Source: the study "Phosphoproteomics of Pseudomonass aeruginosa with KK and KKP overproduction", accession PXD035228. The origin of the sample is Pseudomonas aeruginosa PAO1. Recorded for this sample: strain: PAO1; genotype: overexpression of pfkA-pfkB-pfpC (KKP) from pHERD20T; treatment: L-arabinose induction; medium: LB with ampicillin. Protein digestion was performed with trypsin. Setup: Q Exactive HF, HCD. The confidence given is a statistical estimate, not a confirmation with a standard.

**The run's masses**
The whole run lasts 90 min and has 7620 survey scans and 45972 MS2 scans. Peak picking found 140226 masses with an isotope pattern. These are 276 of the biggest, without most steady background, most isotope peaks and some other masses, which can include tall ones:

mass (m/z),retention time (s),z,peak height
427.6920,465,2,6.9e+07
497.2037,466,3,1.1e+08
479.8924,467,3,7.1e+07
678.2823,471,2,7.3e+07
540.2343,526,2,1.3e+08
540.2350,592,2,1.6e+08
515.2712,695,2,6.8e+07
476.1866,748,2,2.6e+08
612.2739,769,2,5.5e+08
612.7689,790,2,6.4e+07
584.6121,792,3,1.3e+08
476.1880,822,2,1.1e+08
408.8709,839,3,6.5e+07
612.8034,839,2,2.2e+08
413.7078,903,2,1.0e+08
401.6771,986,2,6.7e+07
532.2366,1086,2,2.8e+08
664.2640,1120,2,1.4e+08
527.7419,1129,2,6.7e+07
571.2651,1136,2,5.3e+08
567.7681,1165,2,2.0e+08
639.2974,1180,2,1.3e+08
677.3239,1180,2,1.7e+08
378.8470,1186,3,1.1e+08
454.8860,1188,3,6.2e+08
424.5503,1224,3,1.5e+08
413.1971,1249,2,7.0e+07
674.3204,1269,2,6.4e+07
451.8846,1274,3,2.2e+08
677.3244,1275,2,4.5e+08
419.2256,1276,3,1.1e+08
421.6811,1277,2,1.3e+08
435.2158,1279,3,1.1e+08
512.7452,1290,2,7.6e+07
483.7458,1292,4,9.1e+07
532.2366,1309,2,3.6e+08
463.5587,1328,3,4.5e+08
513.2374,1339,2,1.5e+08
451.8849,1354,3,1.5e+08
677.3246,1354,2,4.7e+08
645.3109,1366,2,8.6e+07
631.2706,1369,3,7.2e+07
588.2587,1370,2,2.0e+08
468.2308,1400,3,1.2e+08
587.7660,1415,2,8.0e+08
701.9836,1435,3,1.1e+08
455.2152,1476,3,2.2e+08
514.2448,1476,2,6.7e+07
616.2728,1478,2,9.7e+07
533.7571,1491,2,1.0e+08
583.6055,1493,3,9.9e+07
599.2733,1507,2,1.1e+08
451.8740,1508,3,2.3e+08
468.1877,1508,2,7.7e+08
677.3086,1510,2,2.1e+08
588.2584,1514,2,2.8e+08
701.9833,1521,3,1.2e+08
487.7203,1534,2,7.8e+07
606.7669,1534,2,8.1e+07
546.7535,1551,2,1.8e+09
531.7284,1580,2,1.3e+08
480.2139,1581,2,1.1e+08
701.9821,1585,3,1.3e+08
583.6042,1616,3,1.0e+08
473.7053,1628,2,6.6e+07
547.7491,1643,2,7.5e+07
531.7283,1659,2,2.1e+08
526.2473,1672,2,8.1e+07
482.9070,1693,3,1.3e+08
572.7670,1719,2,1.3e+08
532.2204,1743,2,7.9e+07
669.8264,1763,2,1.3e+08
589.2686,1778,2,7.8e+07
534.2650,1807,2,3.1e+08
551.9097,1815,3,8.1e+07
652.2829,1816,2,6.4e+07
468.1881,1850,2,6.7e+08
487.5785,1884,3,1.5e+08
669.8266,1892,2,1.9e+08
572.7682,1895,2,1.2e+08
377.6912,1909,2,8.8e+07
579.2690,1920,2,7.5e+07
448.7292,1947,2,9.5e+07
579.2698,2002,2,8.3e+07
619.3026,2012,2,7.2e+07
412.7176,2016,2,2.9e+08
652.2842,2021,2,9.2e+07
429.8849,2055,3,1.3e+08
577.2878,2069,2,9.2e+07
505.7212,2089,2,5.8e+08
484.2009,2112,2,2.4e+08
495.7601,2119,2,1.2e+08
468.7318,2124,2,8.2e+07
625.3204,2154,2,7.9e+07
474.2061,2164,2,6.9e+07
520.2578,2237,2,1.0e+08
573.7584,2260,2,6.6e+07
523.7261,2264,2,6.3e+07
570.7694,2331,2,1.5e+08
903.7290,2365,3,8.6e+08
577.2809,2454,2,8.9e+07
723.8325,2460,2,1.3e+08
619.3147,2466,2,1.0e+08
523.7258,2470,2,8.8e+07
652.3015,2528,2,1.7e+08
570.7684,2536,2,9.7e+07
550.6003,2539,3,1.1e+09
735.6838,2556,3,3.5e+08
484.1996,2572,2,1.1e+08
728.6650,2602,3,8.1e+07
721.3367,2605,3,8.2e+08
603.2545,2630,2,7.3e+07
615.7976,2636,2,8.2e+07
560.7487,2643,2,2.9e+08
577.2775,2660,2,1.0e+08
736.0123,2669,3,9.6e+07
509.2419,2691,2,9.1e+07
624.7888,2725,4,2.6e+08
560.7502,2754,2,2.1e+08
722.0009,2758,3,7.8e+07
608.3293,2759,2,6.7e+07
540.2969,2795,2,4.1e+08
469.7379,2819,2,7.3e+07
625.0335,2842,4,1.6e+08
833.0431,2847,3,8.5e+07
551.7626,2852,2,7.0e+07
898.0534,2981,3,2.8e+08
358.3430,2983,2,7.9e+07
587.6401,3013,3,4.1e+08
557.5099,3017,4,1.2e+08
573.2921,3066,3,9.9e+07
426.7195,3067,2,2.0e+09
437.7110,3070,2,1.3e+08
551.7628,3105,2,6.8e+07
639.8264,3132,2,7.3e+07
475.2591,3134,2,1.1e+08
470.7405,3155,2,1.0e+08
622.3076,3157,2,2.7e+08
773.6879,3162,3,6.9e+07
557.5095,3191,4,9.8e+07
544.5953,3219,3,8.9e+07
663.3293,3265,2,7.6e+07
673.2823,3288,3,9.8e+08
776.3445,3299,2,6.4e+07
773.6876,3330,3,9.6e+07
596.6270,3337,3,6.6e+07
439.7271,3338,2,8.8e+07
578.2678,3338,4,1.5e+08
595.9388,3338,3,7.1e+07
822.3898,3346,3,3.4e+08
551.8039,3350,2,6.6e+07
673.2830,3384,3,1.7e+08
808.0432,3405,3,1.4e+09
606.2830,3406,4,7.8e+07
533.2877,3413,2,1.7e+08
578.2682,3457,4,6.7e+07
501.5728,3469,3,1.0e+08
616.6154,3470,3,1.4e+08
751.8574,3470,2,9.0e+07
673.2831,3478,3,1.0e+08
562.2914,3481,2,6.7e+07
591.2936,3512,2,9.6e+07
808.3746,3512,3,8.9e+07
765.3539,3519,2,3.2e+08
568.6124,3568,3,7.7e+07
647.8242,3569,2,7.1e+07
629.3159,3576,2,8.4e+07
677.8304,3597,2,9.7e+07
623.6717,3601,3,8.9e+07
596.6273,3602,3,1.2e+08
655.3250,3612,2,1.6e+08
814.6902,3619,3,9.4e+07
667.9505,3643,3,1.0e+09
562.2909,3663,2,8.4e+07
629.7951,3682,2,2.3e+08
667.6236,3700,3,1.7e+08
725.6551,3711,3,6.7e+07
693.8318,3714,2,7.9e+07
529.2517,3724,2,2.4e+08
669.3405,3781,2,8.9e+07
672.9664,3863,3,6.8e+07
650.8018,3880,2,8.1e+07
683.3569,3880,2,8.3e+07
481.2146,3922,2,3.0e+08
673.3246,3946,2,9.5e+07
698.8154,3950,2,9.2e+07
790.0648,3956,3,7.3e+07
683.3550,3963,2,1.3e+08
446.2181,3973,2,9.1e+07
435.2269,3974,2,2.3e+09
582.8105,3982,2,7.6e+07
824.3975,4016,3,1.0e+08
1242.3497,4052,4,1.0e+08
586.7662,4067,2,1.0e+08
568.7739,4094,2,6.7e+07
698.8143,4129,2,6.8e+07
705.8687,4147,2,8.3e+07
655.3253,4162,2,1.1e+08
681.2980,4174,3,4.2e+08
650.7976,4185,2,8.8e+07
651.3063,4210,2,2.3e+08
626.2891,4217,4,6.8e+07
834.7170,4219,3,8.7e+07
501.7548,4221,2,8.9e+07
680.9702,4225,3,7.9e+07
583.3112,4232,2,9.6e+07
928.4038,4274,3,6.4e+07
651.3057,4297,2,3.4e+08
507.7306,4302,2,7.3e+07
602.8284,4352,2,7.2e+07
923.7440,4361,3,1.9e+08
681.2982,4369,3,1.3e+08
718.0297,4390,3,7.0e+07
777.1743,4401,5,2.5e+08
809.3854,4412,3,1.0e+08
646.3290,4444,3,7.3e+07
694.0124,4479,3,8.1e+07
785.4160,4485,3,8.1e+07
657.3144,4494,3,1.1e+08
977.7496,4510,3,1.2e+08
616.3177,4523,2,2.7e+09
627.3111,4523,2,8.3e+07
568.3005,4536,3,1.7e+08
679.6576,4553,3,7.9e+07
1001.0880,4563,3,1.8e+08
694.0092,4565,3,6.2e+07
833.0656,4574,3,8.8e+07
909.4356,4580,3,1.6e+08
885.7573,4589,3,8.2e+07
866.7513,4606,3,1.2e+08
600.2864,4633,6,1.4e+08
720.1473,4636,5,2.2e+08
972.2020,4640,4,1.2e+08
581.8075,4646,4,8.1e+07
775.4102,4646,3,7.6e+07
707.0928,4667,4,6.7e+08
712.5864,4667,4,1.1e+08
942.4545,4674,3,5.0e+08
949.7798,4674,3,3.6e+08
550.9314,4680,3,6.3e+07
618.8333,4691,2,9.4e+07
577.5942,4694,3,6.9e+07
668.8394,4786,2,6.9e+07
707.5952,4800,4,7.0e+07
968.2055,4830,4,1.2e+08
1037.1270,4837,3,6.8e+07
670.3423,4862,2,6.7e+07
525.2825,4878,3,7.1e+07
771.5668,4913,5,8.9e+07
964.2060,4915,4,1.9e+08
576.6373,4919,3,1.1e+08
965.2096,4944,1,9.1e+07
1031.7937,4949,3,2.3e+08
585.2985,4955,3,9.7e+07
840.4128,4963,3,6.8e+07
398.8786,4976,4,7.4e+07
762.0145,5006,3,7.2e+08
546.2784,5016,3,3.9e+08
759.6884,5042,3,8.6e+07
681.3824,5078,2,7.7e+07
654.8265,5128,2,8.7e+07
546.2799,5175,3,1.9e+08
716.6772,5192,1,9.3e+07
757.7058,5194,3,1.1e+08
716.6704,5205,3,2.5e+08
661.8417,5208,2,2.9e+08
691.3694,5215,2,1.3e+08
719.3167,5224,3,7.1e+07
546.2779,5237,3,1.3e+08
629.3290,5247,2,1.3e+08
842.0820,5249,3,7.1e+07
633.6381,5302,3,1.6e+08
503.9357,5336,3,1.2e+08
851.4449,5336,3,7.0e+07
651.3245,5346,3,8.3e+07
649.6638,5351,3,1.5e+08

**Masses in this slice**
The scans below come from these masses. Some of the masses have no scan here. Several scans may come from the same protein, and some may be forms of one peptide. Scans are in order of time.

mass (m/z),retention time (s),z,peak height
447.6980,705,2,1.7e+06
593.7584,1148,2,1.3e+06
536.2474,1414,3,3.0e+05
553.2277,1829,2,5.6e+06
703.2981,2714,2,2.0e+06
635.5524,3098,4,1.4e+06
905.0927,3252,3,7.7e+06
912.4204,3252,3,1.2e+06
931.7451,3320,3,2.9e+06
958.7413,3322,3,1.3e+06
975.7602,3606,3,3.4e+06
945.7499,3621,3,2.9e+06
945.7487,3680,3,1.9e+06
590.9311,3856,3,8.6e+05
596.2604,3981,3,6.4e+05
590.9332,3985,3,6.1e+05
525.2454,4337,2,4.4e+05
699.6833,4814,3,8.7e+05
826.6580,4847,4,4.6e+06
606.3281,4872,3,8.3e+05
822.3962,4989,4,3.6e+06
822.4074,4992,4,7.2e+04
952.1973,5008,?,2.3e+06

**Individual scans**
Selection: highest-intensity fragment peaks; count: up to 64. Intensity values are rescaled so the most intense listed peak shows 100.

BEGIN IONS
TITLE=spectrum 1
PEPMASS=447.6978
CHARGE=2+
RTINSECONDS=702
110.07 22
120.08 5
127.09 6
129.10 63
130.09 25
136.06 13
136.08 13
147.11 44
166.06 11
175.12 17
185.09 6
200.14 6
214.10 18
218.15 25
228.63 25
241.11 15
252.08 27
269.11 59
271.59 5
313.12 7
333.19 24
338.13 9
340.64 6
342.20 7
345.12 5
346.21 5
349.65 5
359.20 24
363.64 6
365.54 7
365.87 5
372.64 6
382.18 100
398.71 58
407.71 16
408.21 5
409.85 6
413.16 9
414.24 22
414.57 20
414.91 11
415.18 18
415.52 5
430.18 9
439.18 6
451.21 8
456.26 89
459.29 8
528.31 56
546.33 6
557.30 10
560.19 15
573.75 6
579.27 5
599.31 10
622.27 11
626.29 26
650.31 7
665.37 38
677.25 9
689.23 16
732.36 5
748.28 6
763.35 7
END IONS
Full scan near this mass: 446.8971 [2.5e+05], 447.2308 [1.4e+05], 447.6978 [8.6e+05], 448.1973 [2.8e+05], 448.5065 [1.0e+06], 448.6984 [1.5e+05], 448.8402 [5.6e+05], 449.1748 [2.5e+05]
Hits: {"MHS[+79.9663]LQAK": 0.99}
Fragment assignments: 382.18 = y6++, 129.10 = y1-H2O+, 269.11 = b2+, 398.71 = parent-H3PO4++, 528.31 = y5-H3PO4+, 147.11 = y1+, 665.37 = y6-H3PO4+, 626.29 = y5+, 130.09 = y1-NH3+, 218.15 = y2+, 333.19 = y6-H3PO4++, 110.07 = immonium H, 241.11 = a2+, 677.25 = b5+, 338.13 = b3-H3PO4+, 451.21 = b4-H3PO4+, 459.29 = y4+, 650.31 = b6-H3PO4+, 763.35 = y6+, 439.18 = parent-NH3++, 748.28 = b6+, 200.14 = y2-H2O+, 579.27 = b5-H3PO4+, 346.21 = y3+

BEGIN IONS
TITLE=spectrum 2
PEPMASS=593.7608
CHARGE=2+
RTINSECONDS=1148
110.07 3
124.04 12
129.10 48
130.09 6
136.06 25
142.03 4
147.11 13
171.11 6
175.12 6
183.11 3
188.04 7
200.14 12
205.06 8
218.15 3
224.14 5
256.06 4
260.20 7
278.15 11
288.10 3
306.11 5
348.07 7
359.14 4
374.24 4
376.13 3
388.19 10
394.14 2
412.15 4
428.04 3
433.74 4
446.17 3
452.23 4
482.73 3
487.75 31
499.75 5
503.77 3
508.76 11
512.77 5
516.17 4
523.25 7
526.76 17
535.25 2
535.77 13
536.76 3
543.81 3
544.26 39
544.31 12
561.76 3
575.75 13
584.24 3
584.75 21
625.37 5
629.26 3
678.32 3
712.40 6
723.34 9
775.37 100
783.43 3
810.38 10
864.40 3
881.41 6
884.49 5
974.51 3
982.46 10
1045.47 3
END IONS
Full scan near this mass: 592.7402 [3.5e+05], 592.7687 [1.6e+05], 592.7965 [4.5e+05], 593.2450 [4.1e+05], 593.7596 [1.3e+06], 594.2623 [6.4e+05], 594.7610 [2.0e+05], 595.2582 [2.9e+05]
Hits: no confident match

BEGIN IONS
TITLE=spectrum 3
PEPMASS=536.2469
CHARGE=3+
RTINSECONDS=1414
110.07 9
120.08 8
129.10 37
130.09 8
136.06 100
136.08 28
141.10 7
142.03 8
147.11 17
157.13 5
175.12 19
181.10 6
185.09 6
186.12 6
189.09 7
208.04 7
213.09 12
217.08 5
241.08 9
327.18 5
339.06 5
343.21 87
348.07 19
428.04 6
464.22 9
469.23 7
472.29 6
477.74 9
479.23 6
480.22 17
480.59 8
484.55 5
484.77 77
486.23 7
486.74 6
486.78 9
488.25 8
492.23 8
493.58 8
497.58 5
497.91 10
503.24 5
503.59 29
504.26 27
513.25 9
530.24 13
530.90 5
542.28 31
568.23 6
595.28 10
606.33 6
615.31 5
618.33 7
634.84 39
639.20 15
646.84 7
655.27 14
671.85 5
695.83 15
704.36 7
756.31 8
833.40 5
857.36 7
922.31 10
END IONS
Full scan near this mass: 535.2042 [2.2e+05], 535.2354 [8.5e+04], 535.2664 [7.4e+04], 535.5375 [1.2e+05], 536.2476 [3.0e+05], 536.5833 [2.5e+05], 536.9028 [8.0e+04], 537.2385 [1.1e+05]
Hits: {"[+42.0106]-S[+79.9663]EGKDPADGRPSLR": 0.85}
Fragment assignments: 343.21 = y6++, 484.77 = y9++, 634.84 = y12++, 542.28 = y10++, 503.59 = parent-H3PO4+++, 175.12 = y1+, 639.20 = b5+, 530.24 = parent-H2O+++, 922.31 = b8+, 241.08 = b2-H3PO4+, 606.33 = y11++, 472.29 = y4+, 339.06 = b2+

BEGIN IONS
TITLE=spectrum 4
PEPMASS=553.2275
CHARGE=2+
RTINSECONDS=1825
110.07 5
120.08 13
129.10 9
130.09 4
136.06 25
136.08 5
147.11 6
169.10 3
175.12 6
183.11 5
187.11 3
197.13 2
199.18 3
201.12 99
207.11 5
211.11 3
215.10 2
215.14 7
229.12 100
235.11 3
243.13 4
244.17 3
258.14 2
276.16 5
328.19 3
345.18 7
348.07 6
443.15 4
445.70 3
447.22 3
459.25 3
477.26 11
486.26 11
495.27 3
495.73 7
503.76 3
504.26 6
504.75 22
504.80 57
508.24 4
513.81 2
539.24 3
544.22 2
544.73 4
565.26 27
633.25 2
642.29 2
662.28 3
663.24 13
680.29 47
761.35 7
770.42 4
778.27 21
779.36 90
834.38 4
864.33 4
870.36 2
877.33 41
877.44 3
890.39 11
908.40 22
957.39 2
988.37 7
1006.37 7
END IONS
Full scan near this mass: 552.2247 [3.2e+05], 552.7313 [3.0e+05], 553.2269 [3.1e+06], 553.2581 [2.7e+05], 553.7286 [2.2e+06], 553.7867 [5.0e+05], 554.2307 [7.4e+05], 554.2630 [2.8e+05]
Hits: {"VEVDGYS[+79.9663]EK": 0.99}
Fragment assignments: 229.12 = b2+, 201.12 = a2+, 779.36 = y7-H3PO4+, 680.29 = y6-H3PO4+, 877.33 = y7+, 565.26 = y5-H3PO4+, 908.40 = y8-H3PO4+, 778.27 = y6+, 663.24 = y5+, 129.10 = y1-H2O+, 988.37 = y8-H2O+, 1006.37 = y8+, 345.18 = y3-H3PO4+, 147.11 = y1+, 136.08 = immonium Y, 276.16 = y2+, 508.24 = y4-H3PO4+, 443.15 = y3+, 130.09 = y1-NH3+, 211.11 = b2-H2O+, 328.19 = b3+, 187.11 = internal-VD-CO, 544.22 = parent-H2O++, 215.10 = internal-VD, 258.14 = y2-H2O+

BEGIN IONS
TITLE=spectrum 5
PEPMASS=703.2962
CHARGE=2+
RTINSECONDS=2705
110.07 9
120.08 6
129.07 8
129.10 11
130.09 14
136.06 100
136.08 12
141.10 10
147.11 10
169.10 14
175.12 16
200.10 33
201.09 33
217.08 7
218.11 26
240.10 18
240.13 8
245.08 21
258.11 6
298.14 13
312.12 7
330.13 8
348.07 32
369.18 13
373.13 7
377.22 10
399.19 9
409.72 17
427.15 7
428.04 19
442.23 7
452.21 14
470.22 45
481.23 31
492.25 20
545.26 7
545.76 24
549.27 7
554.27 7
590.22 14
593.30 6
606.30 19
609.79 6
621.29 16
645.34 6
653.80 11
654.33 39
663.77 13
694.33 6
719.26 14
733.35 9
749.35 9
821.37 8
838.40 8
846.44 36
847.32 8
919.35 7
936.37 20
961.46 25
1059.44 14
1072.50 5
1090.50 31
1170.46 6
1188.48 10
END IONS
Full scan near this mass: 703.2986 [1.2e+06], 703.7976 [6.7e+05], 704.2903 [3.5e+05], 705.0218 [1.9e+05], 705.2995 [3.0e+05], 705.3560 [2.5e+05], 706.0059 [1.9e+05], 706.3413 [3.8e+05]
Hits: {"APAETPPS[+79.9663]IDEQA": 0.98}
Fragment assignments: 470.22 = b5+, 846.44 = b9-H3PO4+, 200.10 = y2-H2O+, 201.09 = y2-NH3+, 1090.50 = b11-H3PO4+, 218.11 = y2+, 961.46 = b10-H3PO4+, 936.37 = y8+, 719.26 = internal-PPS[+79.9663]IDE, 590.22 = internal-PPS[+79.9663]ID, 169.10 = b2+, 452.21 = b5-H2O+, 1059.44 = b10+, 298.14 = internal-PAE, 369.18 = b4+, 1188.48 = b11+, 141.10 = a2+, 399.19 = internal-PAET, 733.35 = b8-H3PO4+, 838.40 = y8-H3PO4+, 240.13 = b3+, 330.13 = y3-NH3+, 919.35 = y8-NH3+, 373.13 = internal-DEQ, 442.23 = a5+, 549.27 = b6-H2O+, 593.30 = internal-PAETPP, 1170.46 = b11-H2O+

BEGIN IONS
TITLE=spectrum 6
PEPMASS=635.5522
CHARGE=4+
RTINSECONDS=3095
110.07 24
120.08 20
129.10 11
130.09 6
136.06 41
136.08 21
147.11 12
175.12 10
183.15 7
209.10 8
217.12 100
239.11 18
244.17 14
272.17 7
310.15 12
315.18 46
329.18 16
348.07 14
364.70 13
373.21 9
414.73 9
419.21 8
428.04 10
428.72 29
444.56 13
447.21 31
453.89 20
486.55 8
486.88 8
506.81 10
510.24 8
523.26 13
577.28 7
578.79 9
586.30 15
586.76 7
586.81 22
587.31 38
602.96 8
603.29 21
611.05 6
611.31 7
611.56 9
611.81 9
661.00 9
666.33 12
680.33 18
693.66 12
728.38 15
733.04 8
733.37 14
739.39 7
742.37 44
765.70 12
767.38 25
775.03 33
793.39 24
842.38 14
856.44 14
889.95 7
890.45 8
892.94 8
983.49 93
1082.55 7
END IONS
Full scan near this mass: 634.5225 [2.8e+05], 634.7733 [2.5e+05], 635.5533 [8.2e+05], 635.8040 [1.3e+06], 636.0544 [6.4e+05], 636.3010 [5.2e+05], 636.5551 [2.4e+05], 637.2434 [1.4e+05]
Hits: {"THAHPIAQPEAS[+79.9663]HVPGRPDPFPT": 0.99}
Fragment assignments: 217.12 = y2+, 983.49 = y9+, 775.03 = b21+++, 447.21 = b4+, 428.72 = b8++, 793.39 = y15-H3PO4++, 110.07 = immonium H, 120.08 = immonium F, 680.33 = b13-H3PO4++, 239.11 = b2+, 329.18 = b6++, 728.38 = b7+, 842.38 = y15++, 856.44 = b8+, 523.26 = internal-PGRPD, 364.70 = b7++, 310.15 = b3+, 693.66 = b19+++, 611.81 = b12-H3PO4++, 209.10 = internal-HA, 419.21 = a4+, 486.55 = b13+++, 892.94 = y17-H3PO4++, 611.05 = parent-H3PO4++++

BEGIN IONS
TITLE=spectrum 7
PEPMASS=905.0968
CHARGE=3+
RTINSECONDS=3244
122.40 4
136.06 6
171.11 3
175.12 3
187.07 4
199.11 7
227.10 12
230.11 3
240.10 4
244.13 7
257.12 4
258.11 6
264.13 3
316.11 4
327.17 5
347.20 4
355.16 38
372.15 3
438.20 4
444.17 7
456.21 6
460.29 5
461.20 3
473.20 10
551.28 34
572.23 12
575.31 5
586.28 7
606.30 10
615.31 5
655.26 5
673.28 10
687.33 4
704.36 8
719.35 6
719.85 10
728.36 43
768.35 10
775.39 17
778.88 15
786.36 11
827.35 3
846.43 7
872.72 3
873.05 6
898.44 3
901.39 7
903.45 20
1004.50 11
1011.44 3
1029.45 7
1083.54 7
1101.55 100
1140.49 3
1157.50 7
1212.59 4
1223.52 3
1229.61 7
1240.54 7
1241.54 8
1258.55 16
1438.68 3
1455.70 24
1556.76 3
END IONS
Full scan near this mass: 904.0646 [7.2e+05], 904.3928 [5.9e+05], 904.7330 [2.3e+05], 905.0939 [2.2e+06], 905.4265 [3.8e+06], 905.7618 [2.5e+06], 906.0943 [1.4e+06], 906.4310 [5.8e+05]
Hits: {"ADEQQTLDQQTPEQPTGAAEDLTAR": 0.99}
Fragment assignments: 1101.55 = y11+, 728.36 = y14++, 355.16 = internal-PEQ, 551.28 = y11++, 1455.70 = y14+, 903.45 = y9+, 775.39 = y7+, 1258.55 = b11+, 778.88 = y15++, 227.10 = internal-PE, 572.23 = b5+, 1004.50 = y10+, 786.36 = b7+, 606.30 = y12-H2O++, 673.28 = b6+, 719.85 = y14-NH3++, 473.20 = internal-DQQT, 768.35 = b7-H2O+, 704.36 = y6+, 1241.54 = b11-NH3+, 1240.54 = b11-H2O+, 1029.45 = b9+, 199.11 = internal-TP, 901.39 = b8+, 1157.50 = b10+, 1083.54 = y11-H2O+, 1229.61 = y12+, 444.17 = b4+, 846.43 = y8+, 719.35 = y14-H2O++, 456.21 = internal-QTPE, 258.11 = internal-EQ, 575.31 = y5+, 327.17 = internal-QTP, 615.31 = y12++, 460.29 = y4+, 655.26 = b6-H2O+, 257.12 = internal-QQ, 347.20 = y3+, 240.10 = internal-EQ-H2O, 316.11 = b3+, 187.07 = b2+, 687.33 = y6-NH3+, 1212.59 = y12-NH3+, 1140.49 = b10-NH3+, 230.11 = internal-QT, 1438.68 = y14-NH3+, 175.12 = y1+, 1011.44 = b9-H2O+, 171.11 = internal-TP-CO, 372.15 = internal-DQQ, 1556.76 = y15+

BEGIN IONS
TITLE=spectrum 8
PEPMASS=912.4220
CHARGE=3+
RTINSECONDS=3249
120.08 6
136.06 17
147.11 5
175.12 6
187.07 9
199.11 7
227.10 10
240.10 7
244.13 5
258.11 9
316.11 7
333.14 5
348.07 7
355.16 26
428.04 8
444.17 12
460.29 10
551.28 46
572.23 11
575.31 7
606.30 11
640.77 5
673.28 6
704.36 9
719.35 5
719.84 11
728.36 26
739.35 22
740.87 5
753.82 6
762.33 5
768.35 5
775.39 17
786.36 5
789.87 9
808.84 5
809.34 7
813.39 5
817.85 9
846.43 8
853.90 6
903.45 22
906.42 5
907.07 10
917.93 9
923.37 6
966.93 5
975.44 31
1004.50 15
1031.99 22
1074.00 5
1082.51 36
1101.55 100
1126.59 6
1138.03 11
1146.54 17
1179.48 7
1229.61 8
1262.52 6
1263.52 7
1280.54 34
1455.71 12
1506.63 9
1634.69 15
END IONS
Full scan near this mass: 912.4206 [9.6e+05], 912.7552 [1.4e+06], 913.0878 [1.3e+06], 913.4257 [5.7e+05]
Compared with scan 7, the neutral mass is about 21.98 Da heavier. The peaks in common include that scan's y8+, y9+, y10+, y11+, y11++, y12+, y14+ and y14++. Moved by the same mass: scan 7's b8+ to 923.37, b10+ to 1179.48, b11+ to 1280.54.
Hits: {"ADEQQTLDQQTPEQPTGAAEDLTAR plus a sodium ion in place of a proton (+21.982 Da), site not determined": 0.90}
Fragment assignments: 1101.55 = y11+, 551.28 = y11++, 1082.51 = y20++, 1280.54 = b11+, 975.44 = y18++, 355.16 = internal-PEQ, 728.36 = y14++, 903.45 = y9+, 1031.99 = y19++, 1146.54 = y21++, 775.39 = y7+, 1004.50 = y10+, 1634.69 = b14+, 444.17 = b4+, 1455.71 = y14+, 1138.03 = y21-NH3++, 606.30 = y12-H2O++, 719.84 = y14-NH3++, 572.23 = b5+, 227.10 = internal-PE, 460.29 = y4+, 1506.63 = b13+, 258.11 = internal-EQ, 187.07 = b2+, 704.36 = y6+, 846.43 = y8+, 1229.61 = y12+, 316.11 = b3+, 1179.48 = b10+, 1263.52 = b11-H2O+ 13C, 240.10 = internal-EQ-H2O, 199.11 = internal-TP, 575.31 = y5+, 1262.52 = b11-H2O+, 175.12 = y1+, 923.37 = b8+, 673.28 = b6+, 1074.00 = y20-NH3++, 786.36 = b7+, 906.42 = parent-H2O+++, 966.93 = y18-NH3++, 768.35 = b7-H2O+, 719.35 = y14-H2O++

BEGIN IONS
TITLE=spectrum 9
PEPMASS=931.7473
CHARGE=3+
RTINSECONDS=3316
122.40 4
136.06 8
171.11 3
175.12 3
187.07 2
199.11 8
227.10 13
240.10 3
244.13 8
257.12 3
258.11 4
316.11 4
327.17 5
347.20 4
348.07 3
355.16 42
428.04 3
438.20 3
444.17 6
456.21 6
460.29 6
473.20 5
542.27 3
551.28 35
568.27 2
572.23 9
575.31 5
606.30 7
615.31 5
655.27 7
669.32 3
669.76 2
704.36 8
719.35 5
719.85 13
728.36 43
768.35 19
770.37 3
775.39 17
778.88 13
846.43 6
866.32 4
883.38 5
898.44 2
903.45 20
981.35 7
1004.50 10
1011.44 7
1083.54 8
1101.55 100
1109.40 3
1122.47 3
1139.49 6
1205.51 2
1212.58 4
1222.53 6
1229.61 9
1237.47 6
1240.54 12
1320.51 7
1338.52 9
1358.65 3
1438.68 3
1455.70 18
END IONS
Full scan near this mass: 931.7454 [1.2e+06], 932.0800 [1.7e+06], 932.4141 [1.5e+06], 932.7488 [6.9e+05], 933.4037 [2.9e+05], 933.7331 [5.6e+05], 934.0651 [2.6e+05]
Relative to scan 7, the neutral mass is about 79.95 Da heavier. The peaks in common include that scan's y10+, y11+, y11++, y12+, y12++, y14+, y14++ and y15++. Shifted by that mass: that scan's b7+ to 866.32, b8+ to 981.35, b9+ to 1109.40, b10+ to 1237.47, b11+ to 1338.52.
Hits: {"ADEQQT[+79.9663]LDQQTPEQPTGAAEDLTAR": 0.99}
Fragment assignments: 1101.55 = y11+, 728.36 = y14++, 355.16 = internal-PEQ, 551.28 = y11++, 903.45 = y9+, 768.35 = b7-H3PO4+, 1455.70 = y14+, 775.39 = y7+, 227.10 = internal-PE, 778.88 = y15++, 719.85 = y14-NH3++, 1240.54 = b11-H3PO4+, 1004.50 = y10+, 572.23 = b5+, 1338.52 = b11+, 1229.61 = y12+, 704.36 = y6+, 199.11 = internal-TP, 1083.54 = y11-H2O+, 981.35 = b8+, 1320.51 = b11-H2O+, 606.30 = y12-H2O++, 655.27 = b6-H3PO4+, 1011.44 = b9-H3PO4+, 456.21 = internal-QTPE, 846.43 = y8+, 1237.47 = b10+, 444.17 = b4+, 1139.49 = b10-H3PO4+, 460.29 = y4+, 719.35 = y14-H2O++, 473.20 = internal-DQQT, 575.31 = y5+, 883.38 = b8-H3PO4+, 615.31 = y12++, 327.17 = internal-QTP, 258.11 = internal-EQ, 1212.58 = y12-NH3+, 316.11 = b3+, 347.20 = y3+, 866.32 = b7+, 240.10 = internal-EQ-H2O, 175.12 = y1+, 1109.40 = b9+, 542.27 = y11-H2O++, 171.11 = internal-TP-CO, 770.37 = y15-NH3++, 257.12 = internal-QQ, 1438.68 = y14-NH3+, 1358.65 = y13+, 187.07 = b2+

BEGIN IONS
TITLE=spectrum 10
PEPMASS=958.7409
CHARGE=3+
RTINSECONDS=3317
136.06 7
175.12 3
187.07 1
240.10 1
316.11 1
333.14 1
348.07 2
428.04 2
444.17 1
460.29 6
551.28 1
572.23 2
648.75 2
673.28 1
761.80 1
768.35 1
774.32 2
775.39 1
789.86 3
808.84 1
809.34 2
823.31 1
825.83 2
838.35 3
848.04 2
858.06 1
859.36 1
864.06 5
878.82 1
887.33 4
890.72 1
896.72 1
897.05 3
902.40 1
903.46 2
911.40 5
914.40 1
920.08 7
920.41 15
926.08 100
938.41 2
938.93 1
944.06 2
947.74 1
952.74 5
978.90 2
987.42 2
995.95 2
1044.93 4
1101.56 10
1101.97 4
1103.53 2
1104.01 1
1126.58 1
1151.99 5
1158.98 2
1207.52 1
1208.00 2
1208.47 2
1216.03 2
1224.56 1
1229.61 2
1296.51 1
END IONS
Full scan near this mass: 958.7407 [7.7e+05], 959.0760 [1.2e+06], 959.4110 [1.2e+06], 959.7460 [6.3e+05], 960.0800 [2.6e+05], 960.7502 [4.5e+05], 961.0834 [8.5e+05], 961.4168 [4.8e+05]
Hits: {"ADEQQT[+79.9663]LDQQT[+79.9663]PEQPTGAAEDLTAR isolated at M+1": 0.85}
Fragment assignments: 1101.56 = y11+, 460.29 = y4+, 175.12 = y1+, 938.41 = y17-NH3++, 572.23 = b5+, 903.46 = y9+, 1229.61 = y12+, 551.28 = y11++, 187.07 = b2+, 444.17 = b4+, 768.35 = b7-H3PO4+, 316.11 = b3+, 775.39 = y7+

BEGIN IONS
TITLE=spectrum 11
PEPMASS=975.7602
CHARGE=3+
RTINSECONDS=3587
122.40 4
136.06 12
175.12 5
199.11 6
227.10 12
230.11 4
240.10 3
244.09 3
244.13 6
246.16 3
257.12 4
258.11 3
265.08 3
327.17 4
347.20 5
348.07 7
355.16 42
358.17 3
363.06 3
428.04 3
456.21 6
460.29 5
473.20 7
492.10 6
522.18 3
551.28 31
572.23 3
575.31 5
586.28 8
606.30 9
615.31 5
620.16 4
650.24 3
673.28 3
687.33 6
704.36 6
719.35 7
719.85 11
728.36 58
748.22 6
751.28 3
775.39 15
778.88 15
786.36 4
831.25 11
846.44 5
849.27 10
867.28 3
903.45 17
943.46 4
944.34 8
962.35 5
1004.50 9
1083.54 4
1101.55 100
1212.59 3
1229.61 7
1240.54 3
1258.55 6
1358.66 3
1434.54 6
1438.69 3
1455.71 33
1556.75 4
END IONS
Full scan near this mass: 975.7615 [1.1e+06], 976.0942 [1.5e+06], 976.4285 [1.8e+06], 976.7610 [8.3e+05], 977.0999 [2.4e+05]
Hits: {"MADEQQT[+79.9663]LDQQTPEQPTGAAEDLTAR isolated at M+1": 0.75, "MADEQQ[+0.9840]T[+79.9663]LDQQTPEQPTGAAEDLTAR": 0.05, "MADEQ[+0.9840]QT[+79.9663]LDQQTPEQPTGAAEDLTAR": 0.05, "MADEQQT[+79.9663]LDQ[+0.9840]QTPEQPTGAAEDLTAR": 0.05}
Fragment assignments, taking the likeliest candidate: 1101.55 = y11+, 728.36 = y14++, 355.16 = internal-PEQ, 1455.71 = y14+, 551.28 = y11++, 903.45 = y9+, 775.39 = y7+, 778.88 = y15++, 227.10 = internal-PE, 719.85 = y14-NH3++, 606.30 = y12-H2O++, 1004.50 = y10+, 473.20 = internal-DQQT, 1229.61 = y12+, 719.35 = y14-H2O++, 704.36 = y6+, 199.11 = internal-TP, 456.21 = internal-QTPE, 687.33 = y6-NH3+, 575.31 = y5+, 460.29 = y4+, 615.31 = y12++, 846.44 = y8+, 347.20 = y3+, 175.12 = y1+, 257.12 = internal-QQ, 1083.54 = y11-H2O+, 327.17 = internal-QTP, 1556.75 = y15+, 230.11 = internal-QT, 244.09 = internal-DQ, 1438.69 = y14-NH3+, 246.16 = y2+, 1212.59 = y12-NH3+, 358.17 = internal-QQT, 240.10 = internal-EQ-H2O, 1358.66 = y13+, 258.11 = internal-EQ

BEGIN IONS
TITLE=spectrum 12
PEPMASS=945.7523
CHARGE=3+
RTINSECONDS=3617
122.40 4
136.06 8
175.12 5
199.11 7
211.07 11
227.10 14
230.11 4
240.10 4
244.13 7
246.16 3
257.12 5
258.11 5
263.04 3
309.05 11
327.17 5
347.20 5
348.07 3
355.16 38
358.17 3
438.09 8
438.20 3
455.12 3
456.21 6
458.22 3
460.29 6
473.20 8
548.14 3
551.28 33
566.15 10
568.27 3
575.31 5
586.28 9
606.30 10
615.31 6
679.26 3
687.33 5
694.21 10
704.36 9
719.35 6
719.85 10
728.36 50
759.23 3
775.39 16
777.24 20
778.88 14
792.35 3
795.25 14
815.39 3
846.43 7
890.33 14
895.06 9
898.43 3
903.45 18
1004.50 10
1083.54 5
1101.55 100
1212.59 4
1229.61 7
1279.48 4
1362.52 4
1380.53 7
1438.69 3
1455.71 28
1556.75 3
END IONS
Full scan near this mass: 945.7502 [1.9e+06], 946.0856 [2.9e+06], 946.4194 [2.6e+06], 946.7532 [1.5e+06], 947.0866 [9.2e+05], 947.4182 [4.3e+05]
Compared with scan 9, this peptide measures about 42.02 Da heavier. Recurring here: that scan's y10+, y11+, y11++, y12+, y12++, y14+, y14++ and y15++. Moved by the same mass: scan 9's b10+ to 1279.48, b11+ to 1380.53.
Hits: {"[+42.0106]-ADEQQT[+79.9663]LDQQTPEQPTGAAEDLTAR": 0.99}
Fragment assignments: 1101.55 = y11+, 728.36 = y14++, 355.16 = internal-PEQ, 551.28 = y11++, 1455.71 = y14+, 777.24 = b6-H2O+, 903.45 = y9+, 775.39 = y7+, 795.25 = b6+, 890.33 = b7-H2O+, 778.88 = y15++, 227.10 = internal-PE, 211.07 = b2-H2O+, 1004.50 = y10+, 606.30 = y12-H2O++, 719.85 = y14-NH3++, 704.36 = y6+, 473.20 = internal-DQQT, 1229.61 = y12+, 199.11 = internal-TP, 1380.53 = b11+, 846.43 = y8+, 456.21 = internal-QTPE, 460.29 = y4+, 615.31 = y12++, 719.35 = y14-H2O++, 575.31 = y5+, 258.11 = internal-EQ, 257.12 = internal-QQ, 327.17 = internal-QTP, 175.12 = y1+, 687.33 = y6-NH3+, 1083.54 = y11-H2O+, 347.20 = y3+, 240.10 = internal-EQ-H2O, 1362.52 = b11-H2O+, 1212.59 = y12-NH3+, 230.11 = internal-QT, 1279.48 = b10+, 1556.75 = y15+, 1438.69 = y14-NH3+, 358.17 = internal-QQT, 246.16 = y2+

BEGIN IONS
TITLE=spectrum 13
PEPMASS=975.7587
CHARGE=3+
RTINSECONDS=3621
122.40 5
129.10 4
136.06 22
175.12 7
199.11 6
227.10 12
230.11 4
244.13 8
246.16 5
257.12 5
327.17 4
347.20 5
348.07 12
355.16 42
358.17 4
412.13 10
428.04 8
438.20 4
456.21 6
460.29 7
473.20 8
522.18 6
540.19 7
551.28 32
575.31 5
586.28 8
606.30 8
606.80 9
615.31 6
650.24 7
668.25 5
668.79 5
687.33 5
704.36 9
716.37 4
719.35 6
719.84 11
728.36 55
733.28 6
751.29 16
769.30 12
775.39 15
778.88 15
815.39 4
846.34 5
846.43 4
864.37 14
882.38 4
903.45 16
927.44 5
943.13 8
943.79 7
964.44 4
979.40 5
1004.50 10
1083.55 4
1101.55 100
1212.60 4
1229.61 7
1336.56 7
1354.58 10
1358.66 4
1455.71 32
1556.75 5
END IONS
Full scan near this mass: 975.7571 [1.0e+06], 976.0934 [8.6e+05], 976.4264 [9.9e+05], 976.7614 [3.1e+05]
Hits: {"MADEQQT[+79.9663]LDQQTPEQPTGAAEDLTAR isolated at M+1": 0.80, "MADEQ[+0.9840]QT[+79.9663]LDQQTPEQPTGAAEDLTAR": 0.05, "MADEQQ[+0.9840]T[+79.9663]LDQQTPEQPTGAAEDLTAR": 0.05}
Fragment assignments, taking the likeliest candidate: 1101.55 = y11+, 728.36 = y14++, 355.16 = internal-PEQ, 1455.71 = y14+, 551.28 = y11++, 903.45 = y9+, 775.39 = y7+, 778.88 = y15++, 227.10 = internal-PE, 719.84 = y14-NH3++, 1004.50 = y10+, 606.80 = y12-H2O++ 13C, 704.36 = y6+, 606.30 = y12-H2O++, 473.20 = internal-DQQT, 175.12 = y1+, 1229.61 = y12+, 460.29 = y4+, 456.21 = internal-QTPE, 615.31 = y12++, 199.11 = internal-TP, 719.35 = y14-H2O++, 687.33 = y6-NH3+, 1556.75 = y15+, 575.31 = y5+, 257.12 = internal-QQ, 246.16 = y2+, 347.20 = y3+, 327.17 = internal-QTP, 1358.66 = y13+, 230.11 = internal-QT, 358.17 = internal-QQT, 1083.55 = y11-H2O+, 846.43 = y8+

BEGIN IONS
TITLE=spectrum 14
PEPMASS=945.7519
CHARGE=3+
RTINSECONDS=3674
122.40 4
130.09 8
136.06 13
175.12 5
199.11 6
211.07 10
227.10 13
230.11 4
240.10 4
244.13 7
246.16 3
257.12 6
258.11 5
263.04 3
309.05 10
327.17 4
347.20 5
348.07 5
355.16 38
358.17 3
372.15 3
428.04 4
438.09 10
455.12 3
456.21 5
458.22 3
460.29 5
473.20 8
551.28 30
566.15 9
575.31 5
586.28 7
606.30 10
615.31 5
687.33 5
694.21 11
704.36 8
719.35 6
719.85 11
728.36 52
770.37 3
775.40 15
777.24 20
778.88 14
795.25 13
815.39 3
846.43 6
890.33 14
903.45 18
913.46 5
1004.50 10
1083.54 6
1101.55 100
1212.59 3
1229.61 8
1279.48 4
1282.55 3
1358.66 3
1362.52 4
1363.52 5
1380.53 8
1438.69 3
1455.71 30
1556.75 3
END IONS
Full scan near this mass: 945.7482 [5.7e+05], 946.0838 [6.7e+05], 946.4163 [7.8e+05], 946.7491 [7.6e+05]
The same precursor as scan 12. Shared peaks include scan 12's y11+, y11++, y12+, y12++, y14+, y14++, y15+ and y15++.
Hits: {"[+42.0106]-ADEQQT[+79.9663]LDQQTPEQPTGAAEDLTAR": 0.99}
Fragment assignments: 1101.55 = y11+, 728.36 = y14++, 355.16 = internal-PEQ, 1455.71 = y14+, 551.28 = y11++, 777.24 = b6-H2O+, 903.45 = y9+, 775.40 = y7+, 890.33 = b7-H2O+, 778.88 = y15++, 227.10 = internal-PE, 795.25 = b6+, 719.85 = y14-NH3++, 211.07 = b2-H2O+, 606.30 = y12-H2O++, 1004.50 = y10+, 1229.61 = y12+, 1380.53 = b11+, 704.36 = y6+, 473.20 = internal-DQQT, 1083.54 = y11-H2O+, 257.12 = internal-QQ, 846.43 = y8+, 719.35 = y14-H2O++, 199.11 = internal-TP, 456.21 = internal-QTPE, 615.31 = y12++, 175.12 = y1+, 1363.52 = b11-H2O+ 13C, 258.11 = internal-EQ, 687.33 = y6-NH3+, 347.20 = y3+, 460.29 = y4+, 575.31 = y5+, 240.10 = internal-EQ-H2O, 230.11 = internal-QT, 327.17 = internal-QTP, 1279.48 = b10+, 1362.52 = b11-H2O+, 1212.59 = y12-NH3+, 358.17 = internal-QQT, 246.16 = y2+, 1556.75 = y15+, 1438.69 = y14-NH3+, 372.15 = internal-DQQ, 1358.66 = y13+, 770.37 = y15-NH3++, 1282.55 = b11-H3PO4+

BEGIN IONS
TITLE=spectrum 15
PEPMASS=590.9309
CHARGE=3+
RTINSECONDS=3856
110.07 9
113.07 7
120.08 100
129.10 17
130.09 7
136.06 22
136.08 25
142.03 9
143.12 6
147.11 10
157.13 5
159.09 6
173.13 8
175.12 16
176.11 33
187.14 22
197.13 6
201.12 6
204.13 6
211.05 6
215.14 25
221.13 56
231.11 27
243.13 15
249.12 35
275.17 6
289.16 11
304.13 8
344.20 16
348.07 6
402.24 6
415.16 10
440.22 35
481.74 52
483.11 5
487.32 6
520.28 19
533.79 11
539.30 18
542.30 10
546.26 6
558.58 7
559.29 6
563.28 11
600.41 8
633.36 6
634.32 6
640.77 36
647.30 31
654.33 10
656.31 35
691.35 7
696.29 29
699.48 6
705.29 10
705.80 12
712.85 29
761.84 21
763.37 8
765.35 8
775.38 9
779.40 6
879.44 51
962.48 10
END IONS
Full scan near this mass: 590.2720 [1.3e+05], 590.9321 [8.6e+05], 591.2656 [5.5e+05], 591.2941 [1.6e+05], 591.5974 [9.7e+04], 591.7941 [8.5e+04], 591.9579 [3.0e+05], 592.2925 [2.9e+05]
Hits: {"FTLEGYT[+79.9663]PQDHLNR": 0.99}
Fragment assignments: 120.08 = immonium F, 221.13 = a2+, 481.74 = y8-H3PO4++, 879.44 = y7+, 640.77 = y10++, 440.22 = y7++, 249.12 = b2+, 656.31 = y11-H3PO4++, 696.29 = y11-H2O++, 712.85 = y12-H3PO4++, 231.11 = b2-H2O+, 215.14 = internal-TL, 136.08 = immonium Y, 187.14 = internal-TL-CO, 761.84 = y12++, 539.30 = y4+, 175.12 = y1+, 344.20 = b3-H2O+, 243.13 = internal-LE, 705.80 = y11++ 13C, 289.16 = y2+, 563.28 = y9-H3PO4++, 654.33 = y5+, 962.48 = y8-H3PO4+, 705.29 = y11++, 110.07 = immonium H, 763.37 = y13-H3PO4++, 402.24 = y3+, 197.13 = internal-TL-H2O

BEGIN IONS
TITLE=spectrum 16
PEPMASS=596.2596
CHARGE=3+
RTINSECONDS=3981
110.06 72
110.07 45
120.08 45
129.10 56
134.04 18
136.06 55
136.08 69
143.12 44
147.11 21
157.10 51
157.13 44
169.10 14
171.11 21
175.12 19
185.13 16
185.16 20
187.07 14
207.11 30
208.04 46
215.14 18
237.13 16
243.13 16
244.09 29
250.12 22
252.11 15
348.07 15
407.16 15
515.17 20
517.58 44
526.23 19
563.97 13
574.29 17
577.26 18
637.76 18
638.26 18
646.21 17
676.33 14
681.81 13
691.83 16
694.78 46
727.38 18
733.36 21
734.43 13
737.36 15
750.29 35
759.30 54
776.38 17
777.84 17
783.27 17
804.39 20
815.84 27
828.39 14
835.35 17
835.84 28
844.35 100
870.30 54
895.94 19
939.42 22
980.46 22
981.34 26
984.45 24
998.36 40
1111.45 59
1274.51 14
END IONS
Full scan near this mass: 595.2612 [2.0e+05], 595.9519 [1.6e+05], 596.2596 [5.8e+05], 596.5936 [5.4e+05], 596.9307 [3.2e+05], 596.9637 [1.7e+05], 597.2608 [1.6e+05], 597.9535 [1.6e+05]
Hits: {"VGLENYLQSHMHEDD": 0.99}
Fragment assignments: 844.35 = y14++, 136.08 = immonium Y, 1111.45 = y9+, 129.10 = a2+, 759.30 = y12++, 870.30 = y7+, 157.10 = b2+, 694.78 = y11++, 110.07 = immonium H, 143.12 = internal-GL-CO, 998.36 = y8+, 750.29 = y12-H2O++, 244.09 = internal-EN, 835.84 = y14-NH3++, 815.84 = y13++, 981.34 = y8-NH3+, 171.11 = internal-GL, 515.17 = y4+, 638.26 = y10++ 13C, 637.76 = y10++, 215.14 = internal-LE-CO, 134.04 = y1+, 783.27 = y6+, 646.21 = y5+, 835.35 = y14-H2O++, 243.13 = internal-LE, 407.16 = internal-ENY, 676.33 = b6+, 1274.51 = y10+

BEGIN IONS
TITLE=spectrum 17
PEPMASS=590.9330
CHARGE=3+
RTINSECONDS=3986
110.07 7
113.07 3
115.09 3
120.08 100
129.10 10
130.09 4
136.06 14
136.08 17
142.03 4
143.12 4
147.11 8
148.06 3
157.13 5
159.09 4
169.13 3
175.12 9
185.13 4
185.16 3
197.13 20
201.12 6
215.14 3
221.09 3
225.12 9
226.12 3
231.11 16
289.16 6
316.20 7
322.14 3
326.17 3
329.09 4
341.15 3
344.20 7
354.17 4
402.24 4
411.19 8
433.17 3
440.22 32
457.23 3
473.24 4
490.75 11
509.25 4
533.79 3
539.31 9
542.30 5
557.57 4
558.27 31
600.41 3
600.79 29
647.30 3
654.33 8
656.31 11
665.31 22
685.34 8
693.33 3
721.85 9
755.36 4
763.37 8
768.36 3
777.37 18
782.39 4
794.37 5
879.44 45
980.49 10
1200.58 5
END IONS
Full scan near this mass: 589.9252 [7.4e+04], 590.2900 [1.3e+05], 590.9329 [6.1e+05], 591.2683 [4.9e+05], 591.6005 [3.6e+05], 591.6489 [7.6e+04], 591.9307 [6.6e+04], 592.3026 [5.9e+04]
Same precursor as scan 15, but 2 min later. A modification may sit on another residue here, which would move the fragments between the two sites. Recurring here: that scan's y1+, y2+, y3+, y4+, y5+, y7+ and y7++.
Hits: {"FT[+79.9663]LEGYTPQDHLNR": 0.99}
Fragment assignments: 120.08 = immonium F, 879.44 = y7+, 440.22 = y7++, 558.27 = parent-H3PO4+++, 600.79 = y10++, 665.31 = y11++, 136.08 = immonium Y, 231.11 = b2-H3PO4+, 490.75 = y8++, 656.31 = y11-H2O++, 980.49 = y8+, 539.31 = y4+, 721.85 = y12++, 175.12 = y1+, 654.33 = y5+, 763.37 = y13-H3PO4++, 110.07 = immonium H, 344.20 = b3-H3PO4+, 289.16 = y2+, 794.37 = b7-H3PO4+, 1200.58 = y10+, 329.09 = b2+, 473.24 = b4-H3PO4+, 782.39 = y6+, 402.24 = y3+, 322.14 = internal-GYT, 226.12 = internal-PQ, 221.09 = internal-GY, 693.33 = b6-H3PO4+, 341.15 = internal-PQD

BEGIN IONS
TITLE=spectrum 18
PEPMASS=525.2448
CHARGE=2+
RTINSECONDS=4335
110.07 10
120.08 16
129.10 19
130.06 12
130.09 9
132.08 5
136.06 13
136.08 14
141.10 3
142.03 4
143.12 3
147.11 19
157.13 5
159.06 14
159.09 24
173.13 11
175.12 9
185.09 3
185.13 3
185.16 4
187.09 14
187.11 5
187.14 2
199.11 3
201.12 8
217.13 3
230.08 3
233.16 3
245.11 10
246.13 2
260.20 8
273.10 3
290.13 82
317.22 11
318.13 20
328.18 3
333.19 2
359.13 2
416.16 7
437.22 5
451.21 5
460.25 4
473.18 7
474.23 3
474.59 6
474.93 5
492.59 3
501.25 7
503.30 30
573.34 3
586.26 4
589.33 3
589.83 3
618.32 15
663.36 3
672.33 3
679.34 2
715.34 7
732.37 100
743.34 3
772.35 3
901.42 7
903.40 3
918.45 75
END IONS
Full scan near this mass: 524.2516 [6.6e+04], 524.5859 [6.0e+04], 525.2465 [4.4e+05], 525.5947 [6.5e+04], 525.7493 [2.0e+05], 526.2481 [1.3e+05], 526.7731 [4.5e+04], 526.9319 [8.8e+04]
Hits: {"MWNDWGLK": 0.99}
Fragment assignments: 732.37 = y6+, 290.13 = a2+, 918.45 = y7+, 503.30 = y4+, 159.09 = immonium W, 318.13 = b2+, 147.11 = y1+, 129.10 = y1-H2O+, 618.32 = y5+, 317.22 = y3+, 130.09 = y1-NH3+, 260.20 = y2+, 901.42 = y7-NH3+, 715.34 = y6-NH3+, 416.16 = internal-WND, 473.18 = internal-NDWG, 451.21 = y7-NH3++, 230.08 = internal-ND, 359.13 = internal-DWG

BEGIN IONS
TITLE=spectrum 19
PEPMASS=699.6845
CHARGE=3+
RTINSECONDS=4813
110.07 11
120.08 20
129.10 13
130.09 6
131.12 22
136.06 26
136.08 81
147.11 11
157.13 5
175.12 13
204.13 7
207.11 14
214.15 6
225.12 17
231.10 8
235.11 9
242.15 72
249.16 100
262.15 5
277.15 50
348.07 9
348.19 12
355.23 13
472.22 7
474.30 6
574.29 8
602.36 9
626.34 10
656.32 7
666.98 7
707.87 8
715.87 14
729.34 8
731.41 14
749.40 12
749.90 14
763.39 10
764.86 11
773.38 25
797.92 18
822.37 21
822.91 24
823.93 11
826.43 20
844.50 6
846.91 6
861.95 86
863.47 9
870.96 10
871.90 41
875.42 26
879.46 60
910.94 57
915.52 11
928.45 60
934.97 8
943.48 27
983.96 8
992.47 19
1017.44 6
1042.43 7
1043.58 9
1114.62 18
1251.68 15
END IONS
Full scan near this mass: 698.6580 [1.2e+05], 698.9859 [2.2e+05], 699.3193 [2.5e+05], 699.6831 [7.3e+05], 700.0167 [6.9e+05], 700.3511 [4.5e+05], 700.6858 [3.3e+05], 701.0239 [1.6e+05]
Hits: {"IYAGPT[+79.9663]YHAQAIEQLVSR": 0.90}
Fragment assignments: 249.16 = a2+, 861.95 = y16-H3PO4++, 136.08 = immonium Y, 242.15 = internal-QL, 910.94 = y16++, 277.15 = b2+, 943.48 = y17-H3PO4++, 875.42 = y15++, 826.43 = y15-H3PO4++, 992.47 = y17++, 797.92 = y14-H3PO4++, 1114.62 = y10+, 1251.68 = y11+, 731.41 = y6+, 749.90 = y13-H3PO4++ 13C, 207.11 = internal-YA-CO, 175.12 = y1+, 749.40 = y13-H3PO4++, 348.19 = b3+, 110.07 = immonium H, 915.52 = y8+, 626.34 = y11++, 235.11 = internal-YA, 1043.58 = y9+, 602.36 = y5+, 983.96 = y17-NH3++, 707.87 = y12++, 214.15 = internal-QL-CO, 474.30 = y4+, 846.91 = y14++, 262.15 = y2+

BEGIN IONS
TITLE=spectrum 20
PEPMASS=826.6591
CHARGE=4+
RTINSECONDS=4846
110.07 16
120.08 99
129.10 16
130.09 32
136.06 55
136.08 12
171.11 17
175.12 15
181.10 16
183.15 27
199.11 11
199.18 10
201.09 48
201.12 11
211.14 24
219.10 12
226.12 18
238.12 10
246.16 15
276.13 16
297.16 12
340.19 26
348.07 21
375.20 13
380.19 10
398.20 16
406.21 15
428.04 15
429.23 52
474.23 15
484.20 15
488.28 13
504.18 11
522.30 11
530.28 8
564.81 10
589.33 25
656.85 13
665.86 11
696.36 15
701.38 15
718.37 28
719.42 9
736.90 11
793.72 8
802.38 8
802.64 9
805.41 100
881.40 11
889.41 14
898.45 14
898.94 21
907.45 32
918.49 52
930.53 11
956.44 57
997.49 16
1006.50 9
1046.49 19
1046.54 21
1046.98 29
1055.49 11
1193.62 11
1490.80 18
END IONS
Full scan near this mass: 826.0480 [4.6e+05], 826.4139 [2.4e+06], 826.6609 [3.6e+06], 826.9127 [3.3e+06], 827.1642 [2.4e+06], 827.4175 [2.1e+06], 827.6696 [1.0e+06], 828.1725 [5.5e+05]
Hits: {"ATLHVISAHPS[+79.9663]PM[+15.9949]LSSADPTFQLSETIEAR isolated at M+1": 0.35, "ATLHVISAHPSPM[+15.9949]LSS[+79.9663]ADPTFQLSETIEAR isolated at M+1": 0.30, "ATLHVISAHPSPM[+15.9949]LS[+79.9663]SADPTFQLSETIEAR isolated at M+1": 0.30, "ATLHVIS[+79.9663]AHPSPM[+15.9949]LSSADPTFQLSETIEAR isolated at M+1": 0.05}
Fragment assignments, taking the likeliest candidate: 805.41 = y7+, 120.08 = immonium F, 956.44 = b18++, 918.49 = y8+, 201.09 = internal-EA, 907.45 = b18-H3PO4++, 1046.98 = b20-H2O++ 13C, 718.37 = y6+, 589.33 = y5+, 1046.49 = b20-H2O++, 171.11 = internal-PT-CO, 110.07 = immonium H, 276.13 = internal-FQ, 181.10 = internal-PT-H2O, 696.36 = y12++, 246.16 = y2+, 474.23 = internal-PTFQ, 175.12 = y1+, 488.28 = y4+, 375.20 = y3+, 1193.62 = y10+, 522.30 = b5+, 1055.49 = b20++, 199.11 = internal-PT, 201.12 = internal-IS

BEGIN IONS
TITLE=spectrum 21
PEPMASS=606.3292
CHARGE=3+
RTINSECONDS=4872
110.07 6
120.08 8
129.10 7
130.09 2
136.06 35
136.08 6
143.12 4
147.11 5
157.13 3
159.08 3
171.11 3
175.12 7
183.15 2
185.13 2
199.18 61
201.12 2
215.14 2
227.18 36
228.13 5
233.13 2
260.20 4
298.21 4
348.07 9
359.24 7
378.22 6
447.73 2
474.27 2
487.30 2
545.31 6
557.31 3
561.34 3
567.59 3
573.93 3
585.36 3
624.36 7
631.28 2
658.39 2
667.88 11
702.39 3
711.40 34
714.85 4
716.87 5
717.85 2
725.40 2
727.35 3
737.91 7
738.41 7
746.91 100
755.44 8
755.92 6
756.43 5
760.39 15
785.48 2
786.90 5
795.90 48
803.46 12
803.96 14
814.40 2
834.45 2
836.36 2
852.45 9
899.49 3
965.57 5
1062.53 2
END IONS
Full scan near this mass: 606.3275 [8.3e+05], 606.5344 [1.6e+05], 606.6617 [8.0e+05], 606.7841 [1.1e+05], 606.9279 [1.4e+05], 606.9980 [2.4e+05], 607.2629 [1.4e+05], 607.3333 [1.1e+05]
Hits: {"LLASSGS[+79.9663]RPLPLADLAR": 0.95}
Fragment assignments: 746.91 = y15-H3PO4++, 199.18 = a2+, 795.90 = y15++, 227.18 = b2+, 711.40 = y14-H3PO4++, 760.39 = y14++, 803.96 = y16-H3PO4++ 13C, 803.46 = y16-H3PO4++, 667.88 = y13-H3PO4++, 852.45 = y16++, 755.44 = y7+, 624.36 = y12-H3PO4++, 738.41 = y7-NH3+, 359.24 = y3+, 175.12 = y1+, 378.22 = y7++, 545.31 = y5+, 965.57 = y9+, 786.90 = y15-H2O++, 716.87 = y13++, 298.21 = b3+, 561.34 = y10++, 159.08 = internal-AS, 157.13 = internal-LA-CO, 185.13 = internal-LA, 474.27 = y4+, 658.39 = y6+, 1062.53 = b10+

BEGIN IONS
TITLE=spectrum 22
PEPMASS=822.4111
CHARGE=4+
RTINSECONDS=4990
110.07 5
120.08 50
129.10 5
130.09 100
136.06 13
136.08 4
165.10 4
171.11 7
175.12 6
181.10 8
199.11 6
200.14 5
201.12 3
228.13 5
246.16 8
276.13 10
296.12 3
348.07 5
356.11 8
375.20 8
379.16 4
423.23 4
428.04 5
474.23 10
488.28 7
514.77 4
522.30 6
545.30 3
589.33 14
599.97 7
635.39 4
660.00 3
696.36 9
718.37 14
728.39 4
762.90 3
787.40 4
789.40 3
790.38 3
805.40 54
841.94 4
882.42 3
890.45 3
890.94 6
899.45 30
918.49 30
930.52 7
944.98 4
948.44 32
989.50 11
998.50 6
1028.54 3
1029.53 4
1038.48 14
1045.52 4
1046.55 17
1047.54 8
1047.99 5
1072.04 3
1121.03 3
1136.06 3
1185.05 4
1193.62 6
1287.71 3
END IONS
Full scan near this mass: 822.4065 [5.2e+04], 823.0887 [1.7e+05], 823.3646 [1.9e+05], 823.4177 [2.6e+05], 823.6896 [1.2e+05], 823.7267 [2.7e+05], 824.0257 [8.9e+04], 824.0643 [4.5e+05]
Hits: {"ATLHVISAHPSPMLS[+79.9663]SADPTFQLSETIEAR": 0.75, "ATLHVISAHPS[+79.9663]PMLSSADPTFQLSETIEAR": 0.05}
Fragment assignments, taking the likeliest candidate: 805.40 = y7+, 120.08 = immonium F, 948.44 = b18++, 899.45 = b18-H3PO4++, 918.49 = y8+, 1046.55 = y9+, 1038.48 = y18++, 718.37 = y6+, 589.33 = y5+, 474.23 = internal-PTFQ, 276.13 = internal-FQ, 696.36 = y12++, 181.10 = internal-PT-H2O, 246.16 = y2+, 375.20 = y3+, 488.28 = y4+, 171.11 = internal-PT-CO, 930.52 = b9+, 998.50 = b20-H3PO4++, 522.30 = b5+, 175.12 = y1+, 890.94 = b17++, 199.11 = internal-PT, 1193.62 = y10+, 110.07 = immonium H, 635.39 = b6+, 728.39 = b14++, 423.23 = b4+, 1029.53 = y9-NH3+, 514.77 = y9-H2O++, 1185.05 = b22++, 787.40 = y7-H2O+, 841.94 = b17-H3PO4++, 1136.06 = b22-H3PO4++, 1121.03 = b21++, 789.40 = y14++, 1072.04 = b21-H3PO4++, 790.38 = b22+++, 762.90 = b15-H3PO4++, 201.12 = internal-IS, 1028.54 = y9-H2O+

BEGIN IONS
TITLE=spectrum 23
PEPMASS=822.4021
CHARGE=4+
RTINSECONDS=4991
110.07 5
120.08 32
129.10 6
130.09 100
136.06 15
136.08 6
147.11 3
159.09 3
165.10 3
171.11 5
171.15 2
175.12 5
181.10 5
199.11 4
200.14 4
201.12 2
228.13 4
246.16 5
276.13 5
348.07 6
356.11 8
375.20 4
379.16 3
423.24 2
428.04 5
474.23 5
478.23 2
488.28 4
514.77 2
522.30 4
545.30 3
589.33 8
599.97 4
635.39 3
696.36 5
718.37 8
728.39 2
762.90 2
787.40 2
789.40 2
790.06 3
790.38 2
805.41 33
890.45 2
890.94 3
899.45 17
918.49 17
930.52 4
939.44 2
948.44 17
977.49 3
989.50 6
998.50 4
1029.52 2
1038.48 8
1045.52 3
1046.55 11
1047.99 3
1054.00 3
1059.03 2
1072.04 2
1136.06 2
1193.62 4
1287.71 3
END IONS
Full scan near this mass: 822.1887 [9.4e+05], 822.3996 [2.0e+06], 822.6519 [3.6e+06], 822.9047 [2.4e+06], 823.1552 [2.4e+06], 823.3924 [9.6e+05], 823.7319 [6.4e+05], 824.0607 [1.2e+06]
Hits: {"ATLHVISAHPSPMLS[+79.9663]SADPTFQLSETIEAR": 0.85, "ATLHVISAHPSPMLSS[+79.9663]ADPTFQLSETIEAR": 0.10, "ATLHVISAHPS[+79.9663]PMLSSADPTFQLSETIEAR": 0.05}
Fragment assignments, taking the likeliest candidate: 805.41 = y7+, 120.08 = immonium F, 948.44 = b18++, 899.45 = b18-H3PO4++, 918.49 = y8+, 1046.55 = y9+, 718.37 = y6+, 1038.48 = y18++, 589.33 = y5+, 989.50 = y18-H3PO4++, 276.13 = internal-FQ, 474.23 = internal-PTFQ, 696.36 = y12++, 246.16 = y2+, 181.10 = internal-PT-H2O, 175.12 = y1+, 110.07 = immonium H, 171.11 = internal-PT-CO, 488.28 = y4+, 375.20 = y3+, 199.11 = internal-PT, 930.52 = b9+, 998.50 = b20-H3PO4++, 522.30 = b5+, 1193.62 = y10+, 890.94 = b17++, 635.39 = b6+, 514.77 = y9-H2O++, 787.40 = y7-H2O+, 789.40 = y14++, 423.24 = b4+, 1029.52 = y9-NH3+, 201.12 = internal-IS, 939.44 = b18-H2O++, 762.90 = b15-H3PO4++, 1072.04 = b21-H3PO4++, 728.39 = b14++, 1136.06 = b22-H3PO4++

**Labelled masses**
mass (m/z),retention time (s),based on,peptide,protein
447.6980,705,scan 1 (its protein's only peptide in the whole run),MHS[+79.9663]LQAK,dut (rests on one peptide)
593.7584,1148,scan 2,unknown,-
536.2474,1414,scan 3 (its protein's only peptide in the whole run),[+42.0106]-S[+79.9663]EGKDPADGRPSLR,Transmembrane protein (Q9HZG7) (rests on one peptide)
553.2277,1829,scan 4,VEVDGYS[+79.9663]EK,estA
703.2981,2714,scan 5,APAETPPS[+79.9663]IDEQA,grpE
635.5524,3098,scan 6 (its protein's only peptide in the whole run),THAHPIAQPEAS[+79.9663]HVPGRPDPFPT,Probable ATP-binding component of ABC transporter (Q9I1E9) (rests on one peptide)
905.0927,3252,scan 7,ADEQQTLDQQTPEQPTGAAEDLTAR,grpE
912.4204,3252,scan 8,"ADEQQTLDQQTPEQPTGAAEDLTAR, carrying a sodium ion in place of a proton (+21.982 Da) at an undetermined site",grpE
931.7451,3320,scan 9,ADEQQT[+79.9663]LDQQTPEQPTGAAEDLTAR,grpE
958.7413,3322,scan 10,ADEQQT[+79.9663]LDQQT[+79.9663]PEQPTGAAEDLTAR isolated at M+1,grpE
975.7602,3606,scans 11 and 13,MADEQQT[+79.9663]LDQQTPEQPTGAAEDLTAR isolated at M+1 (uncertain),grpE
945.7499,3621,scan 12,[+42.0106]-ADEQQT[+79.9663]LDQQTPEQPTGAAEDLTAR,grpE
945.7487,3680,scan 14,[+42.0106]-ADEQQT[+79.9663]LDQQTPEQPTGAAEDLTAR,grpE
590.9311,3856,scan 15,FTLEGYT[+79.9663]PQDHLNR,estA
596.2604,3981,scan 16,VGLENYLQSHMHEDD,bfrB
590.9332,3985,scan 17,FT[+79.9663]LEGYTPQDHLNR,estA
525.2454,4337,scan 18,MWNDWGLK,bfrB
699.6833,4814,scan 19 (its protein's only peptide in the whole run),IYAGPT[+79.9663]YHAQAIEQLVSR,Uncharacterized protein (Q9I0B1) (rests on one peptide)
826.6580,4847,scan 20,ATLHVISAHPS[+79.9663]PM[+15.9949]LSSADPTFQLSETIEAR isolated at M+1 (site uncertain),UspA domain-containing protein (Q9I2V3)
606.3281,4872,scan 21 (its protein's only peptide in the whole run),LLASSGS[+79.9663]RPLPLADLAR,pscP (rests on one peptide)
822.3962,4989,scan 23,ATLHVISAHPSPMLS[+79.9663]SADPTFQLSETIEAR (site uncertain),UspA domain-containing protein (Q9I2V3)
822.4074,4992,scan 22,ATLHVISAHPSPMLS[+79.9663]SADPTFQLSETIEAR (site uncertain),UspA domain-containing protein (Q9I2V3)
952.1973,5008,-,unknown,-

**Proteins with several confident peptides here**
- Scans 4, 15 and 17: 2 peptides of Esterase EstA (estA, O33407). These scans cover residues 521-529 and 593-606 of its 646 residues.
- Scans 5, 7, 8, 9, 10, 11, 12, 13 and 14: 3 peptides of Protein GrpE (grpE, Q9HV42). These scans cover residues 1-26 and 174-186 of its 186 residues.
- Scans 16 and 18: 2 peptides of Bacterioferritin BfrB (bfrB, Q9HY79). These scans cover residues 31-38 and 144-158 of its 158 residues.